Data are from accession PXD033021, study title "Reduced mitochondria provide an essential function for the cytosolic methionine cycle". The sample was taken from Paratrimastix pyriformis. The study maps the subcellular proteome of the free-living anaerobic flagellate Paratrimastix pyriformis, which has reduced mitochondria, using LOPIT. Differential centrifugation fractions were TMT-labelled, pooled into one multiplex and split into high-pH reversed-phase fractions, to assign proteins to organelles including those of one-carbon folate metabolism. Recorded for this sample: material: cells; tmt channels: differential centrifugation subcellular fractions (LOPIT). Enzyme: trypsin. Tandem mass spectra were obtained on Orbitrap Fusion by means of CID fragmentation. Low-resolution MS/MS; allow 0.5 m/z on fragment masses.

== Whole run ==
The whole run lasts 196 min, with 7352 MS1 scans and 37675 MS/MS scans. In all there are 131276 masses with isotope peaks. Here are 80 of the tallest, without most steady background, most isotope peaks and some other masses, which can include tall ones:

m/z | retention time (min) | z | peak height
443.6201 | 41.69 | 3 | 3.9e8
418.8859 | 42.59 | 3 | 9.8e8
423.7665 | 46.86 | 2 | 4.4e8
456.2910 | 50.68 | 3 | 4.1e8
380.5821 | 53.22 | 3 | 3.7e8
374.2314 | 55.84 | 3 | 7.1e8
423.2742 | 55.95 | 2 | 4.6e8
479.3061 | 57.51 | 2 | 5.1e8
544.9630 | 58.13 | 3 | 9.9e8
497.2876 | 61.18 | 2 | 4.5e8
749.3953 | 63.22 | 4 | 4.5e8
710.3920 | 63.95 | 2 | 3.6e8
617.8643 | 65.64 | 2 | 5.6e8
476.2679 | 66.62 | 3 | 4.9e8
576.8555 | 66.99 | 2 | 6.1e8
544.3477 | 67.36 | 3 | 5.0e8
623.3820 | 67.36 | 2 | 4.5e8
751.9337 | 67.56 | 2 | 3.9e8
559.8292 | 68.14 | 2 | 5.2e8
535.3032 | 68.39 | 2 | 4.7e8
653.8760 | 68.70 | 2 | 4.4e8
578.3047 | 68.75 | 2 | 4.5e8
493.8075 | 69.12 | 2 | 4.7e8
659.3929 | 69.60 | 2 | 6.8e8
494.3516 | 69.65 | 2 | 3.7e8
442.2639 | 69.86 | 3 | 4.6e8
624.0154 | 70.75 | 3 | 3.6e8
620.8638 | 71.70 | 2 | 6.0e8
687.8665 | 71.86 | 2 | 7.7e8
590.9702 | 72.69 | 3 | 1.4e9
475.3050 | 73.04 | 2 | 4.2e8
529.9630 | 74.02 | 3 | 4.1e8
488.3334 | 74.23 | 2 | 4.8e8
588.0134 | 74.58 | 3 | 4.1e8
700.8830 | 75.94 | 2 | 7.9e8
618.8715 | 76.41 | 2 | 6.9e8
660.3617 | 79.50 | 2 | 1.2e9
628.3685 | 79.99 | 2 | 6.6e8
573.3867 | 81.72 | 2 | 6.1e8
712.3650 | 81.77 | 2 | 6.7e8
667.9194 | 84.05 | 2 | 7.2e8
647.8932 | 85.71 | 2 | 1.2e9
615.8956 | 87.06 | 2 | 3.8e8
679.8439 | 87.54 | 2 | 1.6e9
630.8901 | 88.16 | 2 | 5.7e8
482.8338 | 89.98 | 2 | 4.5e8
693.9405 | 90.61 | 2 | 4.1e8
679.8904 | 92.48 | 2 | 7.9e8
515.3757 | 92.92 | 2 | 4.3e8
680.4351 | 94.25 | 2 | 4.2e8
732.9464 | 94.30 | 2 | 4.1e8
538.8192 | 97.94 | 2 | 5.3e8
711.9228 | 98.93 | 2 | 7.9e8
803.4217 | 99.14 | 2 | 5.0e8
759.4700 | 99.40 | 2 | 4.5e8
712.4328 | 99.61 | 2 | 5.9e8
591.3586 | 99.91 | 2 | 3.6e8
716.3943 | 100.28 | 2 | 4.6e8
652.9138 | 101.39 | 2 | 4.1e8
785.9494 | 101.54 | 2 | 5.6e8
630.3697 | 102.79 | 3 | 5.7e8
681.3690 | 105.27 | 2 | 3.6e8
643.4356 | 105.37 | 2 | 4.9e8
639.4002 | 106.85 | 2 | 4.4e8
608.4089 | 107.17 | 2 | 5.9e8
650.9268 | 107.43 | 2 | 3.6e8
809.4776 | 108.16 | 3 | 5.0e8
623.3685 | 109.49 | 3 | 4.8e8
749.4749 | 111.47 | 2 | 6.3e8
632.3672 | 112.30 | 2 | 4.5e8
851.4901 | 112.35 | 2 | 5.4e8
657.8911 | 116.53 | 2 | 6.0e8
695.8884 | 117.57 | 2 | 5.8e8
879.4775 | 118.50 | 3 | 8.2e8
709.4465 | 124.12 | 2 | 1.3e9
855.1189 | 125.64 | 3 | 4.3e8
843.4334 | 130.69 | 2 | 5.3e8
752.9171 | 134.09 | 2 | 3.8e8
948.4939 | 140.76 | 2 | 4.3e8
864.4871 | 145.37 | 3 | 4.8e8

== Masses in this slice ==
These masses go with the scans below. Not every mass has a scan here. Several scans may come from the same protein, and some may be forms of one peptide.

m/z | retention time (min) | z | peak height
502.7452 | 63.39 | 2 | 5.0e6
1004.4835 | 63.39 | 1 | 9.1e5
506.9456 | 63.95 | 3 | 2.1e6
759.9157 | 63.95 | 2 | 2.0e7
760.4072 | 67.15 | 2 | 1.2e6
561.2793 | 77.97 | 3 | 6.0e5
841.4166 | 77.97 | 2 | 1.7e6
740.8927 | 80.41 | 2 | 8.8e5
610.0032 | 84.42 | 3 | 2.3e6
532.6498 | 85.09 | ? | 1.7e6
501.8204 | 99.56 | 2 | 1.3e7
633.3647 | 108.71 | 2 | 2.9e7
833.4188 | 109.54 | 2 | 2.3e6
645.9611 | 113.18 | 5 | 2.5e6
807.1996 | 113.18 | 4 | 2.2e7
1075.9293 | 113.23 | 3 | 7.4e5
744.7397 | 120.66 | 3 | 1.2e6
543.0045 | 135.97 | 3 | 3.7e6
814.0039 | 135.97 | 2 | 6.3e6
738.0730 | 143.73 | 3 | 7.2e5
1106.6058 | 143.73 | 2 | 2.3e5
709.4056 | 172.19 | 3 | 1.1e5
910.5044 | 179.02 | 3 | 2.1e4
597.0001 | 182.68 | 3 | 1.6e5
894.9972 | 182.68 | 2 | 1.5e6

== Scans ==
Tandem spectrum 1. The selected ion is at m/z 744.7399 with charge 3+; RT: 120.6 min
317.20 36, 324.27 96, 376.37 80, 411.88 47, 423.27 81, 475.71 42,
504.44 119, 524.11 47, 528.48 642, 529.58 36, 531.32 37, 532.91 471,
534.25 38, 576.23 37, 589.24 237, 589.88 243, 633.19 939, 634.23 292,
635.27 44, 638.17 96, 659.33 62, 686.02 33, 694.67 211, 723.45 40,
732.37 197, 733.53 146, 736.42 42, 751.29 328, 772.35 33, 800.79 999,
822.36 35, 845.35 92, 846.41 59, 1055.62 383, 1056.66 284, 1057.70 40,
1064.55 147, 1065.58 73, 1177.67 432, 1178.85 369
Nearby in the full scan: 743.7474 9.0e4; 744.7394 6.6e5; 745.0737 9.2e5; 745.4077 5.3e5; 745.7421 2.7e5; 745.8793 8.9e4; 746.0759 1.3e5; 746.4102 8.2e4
Candidates, best first:
* [+229.1629]-TTVQYQGGLPLLVPC[+57.0215]SNR (prob. 0.99)
Protein: E3 ubiquitin-protein ligase HERC2 (PAPYR_6903, A0ABQ8UH86)
Annotated peaks: b13 2+ at 800.79 | y5 at 633.19 | y9 2+ at 528.48 | b8 2+ at 532.91 | b9 at 1177.67 | y9 at 1055.62 | b9 isotope at 1178.85 | b12 2+ at 751.29 | y5 isotope at 634.23 | y9 isotope at 1056.66 | b9 2+ at 589.24 | b11 2+ at 694.67 | y6 at 732.37 | b8 at 1064.55 | b7 2+ at 504.44 | b10 2+ at 638.17 | y7 at 845.35 | y7 2+ at 423.27 | y3 at 376.37 | b8 isotope at 1065.58 | b4 at 659.33 | y7 isotope at 846.41 | b3 at 531.32 | y5 2+ at 317.20 | b5 at 822.36

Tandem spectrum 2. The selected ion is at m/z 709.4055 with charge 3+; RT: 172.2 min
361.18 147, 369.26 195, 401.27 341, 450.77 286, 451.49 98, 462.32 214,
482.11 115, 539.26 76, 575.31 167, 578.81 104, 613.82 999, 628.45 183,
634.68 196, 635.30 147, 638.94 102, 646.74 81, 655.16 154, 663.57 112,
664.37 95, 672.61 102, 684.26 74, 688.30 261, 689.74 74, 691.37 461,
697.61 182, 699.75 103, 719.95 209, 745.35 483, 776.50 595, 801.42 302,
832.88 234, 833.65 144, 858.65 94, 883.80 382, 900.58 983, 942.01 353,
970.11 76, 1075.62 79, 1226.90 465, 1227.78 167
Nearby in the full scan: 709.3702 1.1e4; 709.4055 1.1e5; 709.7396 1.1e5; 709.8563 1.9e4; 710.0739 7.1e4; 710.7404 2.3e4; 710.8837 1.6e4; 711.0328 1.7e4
Candidates, best first:
* [+229.1629]-GIC[+57.0215]QIVPGDVLGILTWR (prob. 0.99)
Protein: E3 ubiquitin-protein ligase HERC2 (PAPYR_6903, A0ABQ8UH86)
Annotated peaks: y11 2+ at 613.82 | b6 at 900.58 | b13 2+ at 776.50 | y6 at 745.35 | y11 at 1226.90 | b11 2+ at 691.37 | b15 2+ at 883.80 | b5 2+ at 401.27 | b5 at 801.42 | b6 2+ at 450.77 | y5 or b4 at 688.30 | b14 2+ at 832.88 | y3 at 462.32 | y13 2+ or b12 2+ at 719.95 | b10 2+ at 634.68 | y4 at 575.31 | y11 isotope at 1227.78 | y2 at 361.18 | y12 2+ at 663.57 | y7 at 858.65

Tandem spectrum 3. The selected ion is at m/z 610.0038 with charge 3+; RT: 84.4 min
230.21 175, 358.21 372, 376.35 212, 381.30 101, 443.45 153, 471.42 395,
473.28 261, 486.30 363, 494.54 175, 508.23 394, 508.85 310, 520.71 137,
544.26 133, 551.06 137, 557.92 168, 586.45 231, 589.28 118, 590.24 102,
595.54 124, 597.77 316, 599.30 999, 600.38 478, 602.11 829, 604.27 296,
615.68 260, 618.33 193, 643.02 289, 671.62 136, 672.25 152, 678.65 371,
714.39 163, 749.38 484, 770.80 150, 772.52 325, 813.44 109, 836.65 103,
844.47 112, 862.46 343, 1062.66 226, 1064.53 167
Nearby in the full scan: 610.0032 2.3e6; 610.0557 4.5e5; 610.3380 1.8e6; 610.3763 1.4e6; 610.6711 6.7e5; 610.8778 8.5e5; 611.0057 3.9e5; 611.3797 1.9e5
Candidates, best first:
* [+229.1629]-RVC[+57.0215]GSPEVDIPTLR (prob. 0.99)
Protein: E3 ubiquitin-protein ligase HERC2 (PAPYR_6903, A0ABQ8UH86)
Annotated peaks: y5 at 599.30 | y5 isotope at 600.38 | b7 2+ at 508.23 | a1 at 358.21 | y4 at 486.30 | parent-H2O 3+ at 604.27 | b9 2+ at 615.68 | b8 2+ at 557.92 | y6 at 714.39 | y12 2+ or b10 2+ at 672.25 | b12 2+ at 770.80 | y9 2+ at 520.71 | y7 at 813.44

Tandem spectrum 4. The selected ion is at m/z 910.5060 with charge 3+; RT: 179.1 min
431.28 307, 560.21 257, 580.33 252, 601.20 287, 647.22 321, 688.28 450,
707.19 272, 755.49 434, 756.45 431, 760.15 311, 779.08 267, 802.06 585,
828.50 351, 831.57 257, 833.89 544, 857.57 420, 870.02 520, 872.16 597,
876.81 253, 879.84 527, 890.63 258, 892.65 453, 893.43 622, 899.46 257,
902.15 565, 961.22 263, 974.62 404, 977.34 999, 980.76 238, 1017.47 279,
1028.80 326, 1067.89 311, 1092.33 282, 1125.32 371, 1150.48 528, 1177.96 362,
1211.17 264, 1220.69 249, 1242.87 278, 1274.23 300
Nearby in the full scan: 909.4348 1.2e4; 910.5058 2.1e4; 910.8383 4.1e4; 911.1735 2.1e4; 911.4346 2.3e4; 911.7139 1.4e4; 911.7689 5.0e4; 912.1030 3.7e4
Candidates, best first:
* [+229.1629]-SLIGFNLGQLTNPWSLASGLAANR (prob. 0.90)
Protein: E3 ubiquitin-protein ligase HERC2 (PAPYR_6903, A0ABQ8UH86)
Annotated peaks: y9 at 872.16 | y22 2+ or b20 2+ at 1150.48 | y7 at 688.28 | b7 at 974.62 | y4 at 431.28 | y6 at 601.20 | b14-H2O 2+ at 876.81 | b9 2+ at 580.33

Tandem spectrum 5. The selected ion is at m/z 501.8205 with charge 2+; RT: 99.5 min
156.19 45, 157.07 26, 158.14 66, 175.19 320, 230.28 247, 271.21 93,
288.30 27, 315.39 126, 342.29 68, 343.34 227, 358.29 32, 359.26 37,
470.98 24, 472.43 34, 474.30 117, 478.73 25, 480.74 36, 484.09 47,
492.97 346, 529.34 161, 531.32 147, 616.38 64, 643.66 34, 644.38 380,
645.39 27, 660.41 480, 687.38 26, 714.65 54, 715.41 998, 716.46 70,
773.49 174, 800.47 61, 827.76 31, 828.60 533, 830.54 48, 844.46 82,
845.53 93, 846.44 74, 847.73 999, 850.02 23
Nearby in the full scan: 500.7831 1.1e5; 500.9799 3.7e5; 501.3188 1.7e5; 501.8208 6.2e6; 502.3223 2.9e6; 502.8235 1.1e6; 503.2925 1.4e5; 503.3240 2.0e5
Candidates, best first:
* [+229.1629]-LMGIAIR (prob. 0.50)
* [+229.1629]-IMGIALR (prob. 0.50)
I/L variants: identical fragment masses.
Protein: E3 ubiquitin-protein ligase HERC2 (PAPYR_6903, A0ABQ8UH86)
Annotated peaks, assuming the first: b5 at 715.41 | b6 at 828.60 | y6 at 660.41 | b4 at 644.38 | parent-H2O 2+ at 492.97 | y1 at 175.19 | b1 at 343.34 | y5 at 529.34 | b3 at 531.32 | a1 at 315.39 | b2 at 474.30 | y2-NH3 at 271.21 | b5 isotope at 716.46 | y3-NH3 at 342.29 | y1-NH3 at 158.14 | a4 at 616.38 | y3 at 359.26 | y4 at 472.43 | b4 isotope at 645.39 | y2 at 288.30

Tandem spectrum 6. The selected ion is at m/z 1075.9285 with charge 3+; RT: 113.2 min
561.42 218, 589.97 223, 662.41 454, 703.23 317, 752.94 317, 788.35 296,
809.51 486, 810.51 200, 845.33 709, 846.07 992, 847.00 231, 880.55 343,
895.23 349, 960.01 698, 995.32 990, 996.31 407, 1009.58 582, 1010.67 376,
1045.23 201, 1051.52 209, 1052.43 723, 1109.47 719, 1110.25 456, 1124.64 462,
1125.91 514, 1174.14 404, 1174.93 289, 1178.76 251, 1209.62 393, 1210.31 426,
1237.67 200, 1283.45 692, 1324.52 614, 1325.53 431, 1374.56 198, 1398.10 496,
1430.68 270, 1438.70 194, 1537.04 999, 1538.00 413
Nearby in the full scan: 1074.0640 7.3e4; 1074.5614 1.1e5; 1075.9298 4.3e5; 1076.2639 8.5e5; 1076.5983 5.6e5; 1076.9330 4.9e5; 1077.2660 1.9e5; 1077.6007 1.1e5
Candidates, best first:
* [+229.1629]-HLVNQK[+229.1629]PEVADVEAIDEAFTQGK[+229.1629] (prob. 0.99)
Protein: E3 ubiquitin-protein ligase HERC2 (PAPYR_6903, A0ABQ8UH86)
Annotated peaks: b14 2+ at 995.32 | b16 2+ at 1109.47 | y19 3+ or b11 2+ at 845.33 | b13 2+ at 960.01 | y20 2+ at 1324.52 | y7 at 1009.58 | y5 at 809.51 | y8 at 1124.64 | y4 at 662.41 | b18 2+ at 1209.62 | y7 isotope at 1010.67 | b12 2+ at 895.23 | y6 at 880.55 | b9 2+ at 752.94 | b8 2+ at 703.23 | b10 2+ at 788.35 | y22 2+ at 1430.68 | b6 at 1178.76 | b6 2+ at 589.97 | y3 at 561.42 | b15 2+ at 1051.52 | y5 isotope at 810.51 | y9 at 1237.67

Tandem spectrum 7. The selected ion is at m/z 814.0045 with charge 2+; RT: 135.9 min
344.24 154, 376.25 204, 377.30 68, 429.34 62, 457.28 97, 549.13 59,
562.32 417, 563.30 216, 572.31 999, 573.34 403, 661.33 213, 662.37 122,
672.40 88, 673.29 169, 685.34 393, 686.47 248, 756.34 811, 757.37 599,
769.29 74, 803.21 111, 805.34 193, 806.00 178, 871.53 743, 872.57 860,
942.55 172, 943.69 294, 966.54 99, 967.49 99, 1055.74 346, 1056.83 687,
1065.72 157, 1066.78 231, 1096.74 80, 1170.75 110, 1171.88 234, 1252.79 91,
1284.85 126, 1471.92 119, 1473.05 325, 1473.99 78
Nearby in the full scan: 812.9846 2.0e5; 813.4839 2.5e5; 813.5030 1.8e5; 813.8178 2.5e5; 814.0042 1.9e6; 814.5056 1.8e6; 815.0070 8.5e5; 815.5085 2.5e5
Candidates, best first:
* [+229.1629]-NLDLAPIVWK[+229.1629] (prob. 0.99)
Protein: E3 ubiquitin-protein ligase HERC2 (PAPYR_6903, A0ABQ8UH86)
Annotated peaks: b3 at 572.31 | b5 at 756.34 | y5 at 871.53 | y2 at 562.32 | b3 isotope at 573.34 | b4 at 685.34 | y7 at 1055.74 | y3 at 661.33 | y1 at 376.25 | y6 at 942.55 | b8 at 1065.72 | b1 at 344.24 | y8 at 1170.75 | b7 at 966.54 | b2 at 457.28 | y1 isotope at 377.30 | a2 at 429.34

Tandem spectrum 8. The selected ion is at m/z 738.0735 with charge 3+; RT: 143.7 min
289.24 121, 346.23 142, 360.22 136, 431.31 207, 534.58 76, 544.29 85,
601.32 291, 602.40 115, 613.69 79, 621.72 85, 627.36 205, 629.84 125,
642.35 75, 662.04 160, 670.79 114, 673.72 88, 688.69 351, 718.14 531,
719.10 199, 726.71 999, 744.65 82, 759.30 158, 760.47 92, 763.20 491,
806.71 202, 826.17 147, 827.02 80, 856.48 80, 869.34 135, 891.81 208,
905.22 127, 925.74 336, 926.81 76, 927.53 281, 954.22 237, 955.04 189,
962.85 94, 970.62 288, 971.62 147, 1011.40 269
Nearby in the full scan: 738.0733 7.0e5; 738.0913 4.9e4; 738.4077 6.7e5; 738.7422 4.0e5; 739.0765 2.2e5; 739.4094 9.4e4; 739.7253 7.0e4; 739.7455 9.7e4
Candidates, best first:
* [+229.1629]-NLGQLTNPWSLASGLAANR (prob. 0.99)
Protein: E3 ubiquitin-protein ligase HERC2 (PAPYR_6903, A0ABQ8UH86)
Annotated peaks: b12 2+ at 763.20 | y6 at 601.32 | b7 at 970.62 | b15 2+ at 891.81 | y4 at 431.31 | b9 2+ at 627.36 | b13 2+ at 806.71 | b10-H2O 2+ at 662.04 | y8 at 759.30 | b14-H2O 2+ at 826.17 | b7 isotope at 971.62 | y3 at 360.22 | y2 at 289.24 | y6 isotope at 602.40 | b17 2+ at 962.85 | y8 isotope at 760.47 | y12 2+ at 621.72 | y5 at 544.29 | b6 at 856.48 | b8 2+ at 534.58 | b4 at 642.35

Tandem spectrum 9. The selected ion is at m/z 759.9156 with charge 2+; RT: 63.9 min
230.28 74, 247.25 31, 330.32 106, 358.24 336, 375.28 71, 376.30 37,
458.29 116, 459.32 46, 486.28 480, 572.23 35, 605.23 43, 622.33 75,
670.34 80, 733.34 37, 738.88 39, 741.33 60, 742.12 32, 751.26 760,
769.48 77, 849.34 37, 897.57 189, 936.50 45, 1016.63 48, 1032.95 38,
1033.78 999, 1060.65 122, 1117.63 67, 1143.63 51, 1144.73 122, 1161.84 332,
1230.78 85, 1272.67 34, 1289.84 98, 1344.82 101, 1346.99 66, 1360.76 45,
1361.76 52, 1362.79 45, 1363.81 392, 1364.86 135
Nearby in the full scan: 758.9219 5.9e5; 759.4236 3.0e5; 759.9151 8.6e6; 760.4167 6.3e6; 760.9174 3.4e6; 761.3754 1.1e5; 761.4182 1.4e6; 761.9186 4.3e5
Candidates, best first:
* [+229.1629]-QQPSVQYGLNR (prob. 0.99)
Protein: E3 ubiquitin-protein ligase HERC2 (PAPYR_6903, A0ABQ8UH86)
Annotated peaks: y9 at 1033.78 | parent-H2O 2+ at 751.26 | b2 at 486.28 | b1 at 358.24 | y10 at 1161.84 | b6 at 897.57 | y10-NH3 at 1144.73 | b7 at 1060.65 | a2 at 458.29 | a1 at 330.32 | b10 at 1344.82 | b9 at 1230.78 | b4 at 670.34 | b5 at 769.48 | y5 at 622.33 | b8 at 1117.63 | y10-H2O at 1143.63 | y9-NH3 at 1016.63 | y8 at 936.50 | y5-NH3 at 605.23 | y7 at 849.34 | y6-NH3 at 733.34

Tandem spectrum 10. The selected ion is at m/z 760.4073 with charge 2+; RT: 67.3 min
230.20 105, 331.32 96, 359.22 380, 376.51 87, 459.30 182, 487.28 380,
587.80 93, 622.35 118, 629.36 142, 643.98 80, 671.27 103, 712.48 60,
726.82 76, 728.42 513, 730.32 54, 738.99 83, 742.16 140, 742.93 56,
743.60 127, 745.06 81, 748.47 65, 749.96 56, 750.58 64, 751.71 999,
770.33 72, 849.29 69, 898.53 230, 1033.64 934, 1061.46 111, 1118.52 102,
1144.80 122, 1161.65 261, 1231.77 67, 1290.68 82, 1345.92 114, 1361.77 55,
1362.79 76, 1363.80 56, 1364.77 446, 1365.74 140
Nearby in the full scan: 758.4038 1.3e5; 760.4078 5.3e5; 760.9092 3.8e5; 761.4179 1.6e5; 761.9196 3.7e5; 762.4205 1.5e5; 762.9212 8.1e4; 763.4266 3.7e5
Against scan 9, this peptide measures about 0.98 Da heavier. Shared peaks include scan 9's y5, y9 and y10.
Candidates, best first:
* [+229.1629]-Q[+0.9840]QPSVQYGLNR (prob. 0.99)
Protein: E3 ubiquitin-protein ligase HERC2 (PAPYR_6903, A0ABQ8UH86)
Annotated peaks: parent-H2O 2+ at 751.71 | y9 at 1033.64 | b1 at 359.22 | b2 at 487.28 | y10 at 1161.65 | b6 at 898.53 | y4 or a2 at 459.30 | y5 at 622.35 | b7 at 1061.46 | b4 at 671.27 | b8 at 1118.52 | a1 at 331.32 | b5 at 770.33 | b9 at 1231.77 | y6 at 750.58

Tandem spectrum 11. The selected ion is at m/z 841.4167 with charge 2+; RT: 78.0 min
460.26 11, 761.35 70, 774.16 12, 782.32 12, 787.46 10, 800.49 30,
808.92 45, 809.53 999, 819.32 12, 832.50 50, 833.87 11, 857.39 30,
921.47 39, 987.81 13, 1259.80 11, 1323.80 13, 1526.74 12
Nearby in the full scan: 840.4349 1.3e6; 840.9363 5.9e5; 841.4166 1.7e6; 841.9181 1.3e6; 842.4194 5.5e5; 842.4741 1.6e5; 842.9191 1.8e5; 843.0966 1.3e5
Candidates, best first:
* [+229.1629]-ESLSDM[+15.9949]ANELTAR (prob. 0.90)
Protein: E3 ubiquitin-protein ligase HERC2 (PAPYR_6903, A0ABQ8UH86)
Annotated peaks: b5 at 761.35 | parent-H2O 2+ at 832.50 | y8 at 921.47 | y4 at 460.26

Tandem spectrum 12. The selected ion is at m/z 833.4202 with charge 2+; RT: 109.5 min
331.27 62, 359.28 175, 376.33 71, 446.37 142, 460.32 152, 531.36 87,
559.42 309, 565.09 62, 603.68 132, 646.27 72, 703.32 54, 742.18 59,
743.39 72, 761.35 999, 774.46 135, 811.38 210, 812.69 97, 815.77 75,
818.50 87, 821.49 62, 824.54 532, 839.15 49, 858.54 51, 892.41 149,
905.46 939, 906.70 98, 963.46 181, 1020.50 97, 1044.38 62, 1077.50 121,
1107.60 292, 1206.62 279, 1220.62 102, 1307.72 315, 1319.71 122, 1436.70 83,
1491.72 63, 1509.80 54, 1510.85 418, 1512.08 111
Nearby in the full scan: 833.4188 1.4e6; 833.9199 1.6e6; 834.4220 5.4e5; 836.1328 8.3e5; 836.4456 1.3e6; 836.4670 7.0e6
Against scan 11, this peptide measures about 15.99 Da lighter. Recurring here: scan 11's b5 and y4. Moved by the same mass: scan 11's y8 to 905.46.
Candidates, best first:
* [+229.1629]-ESLSDMANELTAR (prob. 0.99)
Protein: E3 ubiquitin-protein ligase HERC2 (PAPYR_6903, A0ABQ8UH86)
Annotated peaks: b5 at 761.35 | y8 at 905.46 | parent-H2O 2+ at 824.54 | y12 at 1307.72 | b3 at 559.42 | y10 at 1107.60 | b9 at 1206.62 | b7 at 963.46 | b1 at 359.28 | y4 at 460.32 | b6 at 892.41 | b2 at 446.37 | y7 at 774.46 | b10 at 1319.71 | b8 at 1077.50 | y11 at 1220.62 | y9 at 1020.50 | a3 at 531.36 | b5-H2O at 743.39 | b4 at 646.27 | b12 at 1491.72 | a1 at 331.27 | y6 at 703.32

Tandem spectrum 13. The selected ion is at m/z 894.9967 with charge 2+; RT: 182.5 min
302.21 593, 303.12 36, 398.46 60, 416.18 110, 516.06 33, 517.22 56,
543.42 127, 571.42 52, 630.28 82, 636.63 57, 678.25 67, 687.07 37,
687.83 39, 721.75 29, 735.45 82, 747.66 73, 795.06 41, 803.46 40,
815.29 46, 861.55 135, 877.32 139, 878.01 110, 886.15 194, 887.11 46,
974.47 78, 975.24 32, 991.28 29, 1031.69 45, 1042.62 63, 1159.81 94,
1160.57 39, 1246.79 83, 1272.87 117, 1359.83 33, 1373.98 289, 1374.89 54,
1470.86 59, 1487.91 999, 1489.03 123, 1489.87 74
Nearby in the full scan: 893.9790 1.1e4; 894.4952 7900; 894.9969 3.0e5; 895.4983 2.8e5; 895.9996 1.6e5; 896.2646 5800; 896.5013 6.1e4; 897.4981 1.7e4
Candidates, best first:
* [+229.1629]-SLIGFNLGQLTNPW (prob. 0.99)
Protein: E3 ubiquitin-protein ligase HERC2 (PAPYR_6903, A0ABQ8UH86)
Annotated peaks: b12 at 1487.91 | y2 at 302.21 | b11 at 1373.98 | parent-H2O 2+ at 886.15 | b6 at 861.55 | b3 at 543.42 | b12 isotope at 1489.03 | b10 at 1272.87 | y3 at 416.18 | b9 at 1159.81 | y11 at 1246.79 | y5 at 630.28 | b7 at 974.47 | b5 at 747.66 | y9 at 1042.62 | b12-NH3 at 1470.86 | y4 at 517.22 | b11 isotope at 1374.89 | y7 at 815.29 | b8 at 1031.69 | y12 at 1359.83

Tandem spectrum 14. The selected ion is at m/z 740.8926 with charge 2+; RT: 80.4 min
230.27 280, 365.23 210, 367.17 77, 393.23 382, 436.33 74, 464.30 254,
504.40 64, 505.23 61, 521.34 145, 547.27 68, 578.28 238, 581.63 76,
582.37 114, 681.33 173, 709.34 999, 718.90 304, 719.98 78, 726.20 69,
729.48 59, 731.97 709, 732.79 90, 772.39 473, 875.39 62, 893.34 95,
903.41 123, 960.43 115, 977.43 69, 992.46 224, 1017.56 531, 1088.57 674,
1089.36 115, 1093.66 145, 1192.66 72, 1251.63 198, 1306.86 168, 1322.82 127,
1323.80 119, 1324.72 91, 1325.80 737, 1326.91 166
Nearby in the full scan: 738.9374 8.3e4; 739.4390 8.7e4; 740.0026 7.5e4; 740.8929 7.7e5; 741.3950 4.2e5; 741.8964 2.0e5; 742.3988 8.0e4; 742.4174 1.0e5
Candidates, best first:
* [+229.1629]-YAGGMPSVTVNR (prob. 0.99)
Protein: E3 ubiquitin-protein ligase HERC2 (PAPYR_6903, A0ABQ8UH86)
Annotated peaks: b5 at 709.34 | parent-H2O 2+ at 731.97 | y11 at 1088.57 | y10 at 1017.56 | y7 at 772.39 | b1 at 393.23 | b2 at 464.30 | b4 at 578.28 | b8 at 992.46 | a1 at 365.23 | a5 at 681.33 | b3 at 521.34 | b9 at 1093.66 | y8 at 903.41 | y9 at 960.43 | b7 at 893.34 | a2 at 436.33 | b10 at 1192.66 | b7-H2O at 875.39

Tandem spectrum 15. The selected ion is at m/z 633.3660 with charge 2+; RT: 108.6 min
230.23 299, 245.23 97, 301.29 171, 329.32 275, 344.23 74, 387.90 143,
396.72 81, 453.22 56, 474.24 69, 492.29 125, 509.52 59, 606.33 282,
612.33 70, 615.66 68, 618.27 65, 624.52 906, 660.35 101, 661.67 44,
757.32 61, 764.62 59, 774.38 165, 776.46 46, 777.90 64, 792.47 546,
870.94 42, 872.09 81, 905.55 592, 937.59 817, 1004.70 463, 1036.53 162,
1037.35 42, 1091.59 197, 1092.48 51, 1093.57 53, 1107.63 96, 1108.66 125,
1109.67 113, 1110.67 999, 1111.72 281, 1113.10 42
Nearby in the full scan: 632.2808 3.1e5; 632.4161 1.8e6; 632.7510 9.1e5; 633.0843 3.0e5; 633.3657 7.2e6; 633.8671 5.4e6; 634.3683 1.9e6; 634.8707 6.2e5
Candidates, best first:
* [+229.1629]-VYNWLVSR (prob. 0.99)
Protein: E3 ubiquitin-protein ligase HERC2 (PAPYR_6903, A0ABQ8UH86)
Annotated peaks: parent-H2O 2+ at 624.52 | y7 at 937.59 | b5 at 905.55 | b4 at 792.47 | b6 at 1004.70 | b3 at 606.33 | b1 at 329.32 | b7 at 1091.59 | a1 at 301.29 | y6 or b4-H2O at 774.38 | y6 2+ at 387.90 | b2 at 492.29 | y5 at 660.35 | y2-NH3 at 245.23 | y3-NH3 at 344.23 | y6-NH3 at 757.32 | b7 isotope at 1092.48

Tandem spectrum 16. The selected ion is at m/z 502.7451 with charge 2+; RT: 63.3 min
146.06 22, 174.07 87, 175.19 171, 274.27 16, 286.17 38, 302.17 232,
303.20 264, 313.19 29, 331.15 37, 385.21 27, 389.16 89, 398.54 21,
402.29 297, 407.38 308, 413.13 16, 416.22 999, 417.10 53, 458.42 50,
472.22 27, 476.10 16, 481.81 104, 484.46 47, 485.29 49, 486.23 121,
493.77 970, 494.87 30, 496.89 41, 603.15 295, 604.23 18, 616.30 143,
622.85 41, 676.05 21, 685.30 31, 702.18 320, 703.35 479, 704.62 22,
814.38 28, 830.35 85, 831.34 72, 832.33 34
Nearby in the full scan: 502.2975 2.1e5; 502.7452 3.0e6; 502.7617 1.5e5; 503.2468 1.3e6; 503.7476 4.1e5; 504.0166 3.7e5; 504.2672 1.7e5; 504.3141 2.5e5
Candidates, best first:
* [+42.0106]-MQSDVVQR (prob. 0.99)
Protein: Elongation of fatty acids protein (PAPYR_3943, A0ABQ8UQA1)
Annotated peaks: y7 2+ at 416.22 | parent-H2O 2+ at 493.77 | y6 at 703.35 | b6 at 702.18 | y7-H2O 2+ at 407.38 | y3 at 402.29 | b5 at 603.15 | y2 at 303.20 | b2 at 302.17 | y1 at 175.19 | y5 at 616.30 | b4-H2O at 486.23 | b3 at 389.16 | b1 at 174.07 | b7 at 830.35 | y2-NH3 at 286.17 | y7-NH3 at 814.38 | y3-NH3 at 385.21 | a1 at 146.06 | b5 isotope at 604.23

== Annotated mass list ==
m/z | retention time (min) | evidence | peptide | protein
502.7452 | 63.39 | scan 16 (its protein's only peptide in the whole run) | [+42.0106]-MQSDVVQR | Elongation of fatty acids protein (A0ABQ8UQA1) (rests on one peptide)
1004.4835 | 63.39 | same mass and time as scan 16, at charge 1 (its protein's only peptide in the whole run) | [+42.0106]-MQSDVVQR | Elongation of fatty acids protein (A0ABQ8UQA1) (rests on one peptide)
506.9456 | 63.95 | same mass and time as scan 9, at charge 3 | [+229.1629]-QQPSVQYGLNR | E3 ubiquitin-protein ligase HERC2 (A0ABQ8UH86)
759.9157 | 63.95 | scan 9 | [+229.1629]-QQPSVQYGLNR | E3 ubiquitin-protein ligase HERC2 (A0ABQ8UH86)
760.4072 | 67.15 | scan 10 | [+229.1629]-Q[+0.9840]QPSVQYGLNR | E3 ubiquitin-protein ligase HERC2 (A0ABQ8UH86)
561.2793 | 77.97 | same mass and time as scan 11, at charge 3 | [+229.1629]-ESLSDM[+15.9949]ANELTAR | E3 ubiquitin-protein ligase HERC2 (A0ABQ8UH86)
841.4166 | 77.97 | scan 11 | [+229.1629]-ESLSDM[+15.9949]ANELTAR | E3 ubiquitin-protein ligase HERC2 (A0ABQ8UH86)
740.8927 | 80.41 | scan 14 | [+229.1629]-YAGGMPSVTVNR | E3 ubiquitin-protein ligase HERC2 (A0ABQ8UH86)
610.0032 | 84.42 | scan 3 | [+229.1629]-RVC[+57.0215]GSPEVDIPTLR | E3 ubiquitin-protein ligase HERC2 (A0ABQ8UH86)
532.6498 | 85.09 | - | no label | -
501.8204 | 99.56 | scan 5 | [+229.1629]-LMGIAIR (I or L uncertain) | E3 ubiquitin-protein ligase HERC2 (A0ABQ8UH86)
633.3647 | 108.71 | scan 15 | [+229.1629]-VYNWLVSR | E3 ubiquitin-protein ligase HERC2 (A0ABQ8UH86)
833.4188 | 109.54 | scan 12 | [+229.1629]-ESLSDMANELTAR | E3 ubiquitin-protein ligase HERC2 (A0ABQ8UH86)
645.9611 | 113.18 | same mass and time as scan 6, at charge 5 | [+229.1629]-HLVNQK[+229.1629]PEVADVEAIDEAFTQGK[+229.1629] | E3 ubiquitin-protein ligase HERC2 (A0ABQ8UH86)
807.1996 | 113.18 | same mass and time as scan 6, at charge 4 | [+229.1629]-HLVNQK[+229.1629]PEVADVEAIDEAFTQGK[+229.1629] | E3 ubiquitin-protein ligase HERC2 (A0ABQ8UH86)
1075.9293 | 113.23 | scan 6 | [+229.1629]-HLVNQK[+229.1629]PEVADVEAIDEAFTQGK[+229.1629] | E3 ubiquitin-protein ligase HERC2 (A0ABQ8UH86)
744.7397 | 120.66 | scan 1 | [+229.1629]-TTVQYQGGLPLLVPC[+57.0215]SNR | E3 ubiquitin-protein ligase HERC2 (A0ABQ8UH86)
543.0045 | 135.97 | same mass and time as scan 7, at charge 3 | [+229.1629]-NLDLAPIVWK[+229.1629] | E3 ubiquitin-protein ligase HERC2 (A0ABQ8UH86)
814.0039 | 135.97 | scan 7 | [+229.1629]-NLDLAPIVWK[+229.1629] | E3 ubiquitin-protein ligase HERC2 (A0ABQ8UH86)
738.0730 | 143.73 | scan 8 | [+229.1629]-NLGQLTNPWSLASGLAANR | E3 ubiquitin-protein ligase HERC2 (A0ABQ8UH86)
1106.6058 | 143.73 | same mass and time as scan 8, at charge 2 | [+229.1629]-NLGQLTNPWSLASGLAANR | E3 ubiquitin-protein ligase HERC2 (A0ABQ8UH86)
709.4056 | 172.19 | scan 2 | [+229.1629]-GIC[+57.0215]QIVPGDVLGILTWR | E3 ubiquitin-protein ligase HERC2 (A0ABQ8UH86)
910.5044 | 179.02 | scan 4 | [+229.1629]-SLIGFNLGQLTNPWSLASGLAANR | E3 ubiquitin-protein ligase HERC2 (A0ABQ8UH86)
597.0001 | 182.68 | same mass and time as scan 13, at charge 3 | [+229.1629]-SLIGFNLGQLTNPW | E3 ubiquitin-protein ligase HERC2 (A0ABQ8UH86)
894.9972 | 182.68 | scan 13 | [+229.1629]-SLIGFNLGQLTNPW | E3 ubiquitin-protein ligase HERC2 (A0ABQ8UH86)

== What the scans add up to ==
- Scans 1, 2, 3, 4, 5, 6, 7, 8, 9, 10, 11, 12, 13, 14 and 15: 13 peptides of E3 ubiquitin-protein ligase HERC2 (PAPYR_6903, A0ABQ8UH86). These scans cover residues 3582-3592, 3726-3757, 3778-3789, 3842-3872, 3904-3910, 3959-3991, 4060-4076 and 4081-4094 of its 4214 residues.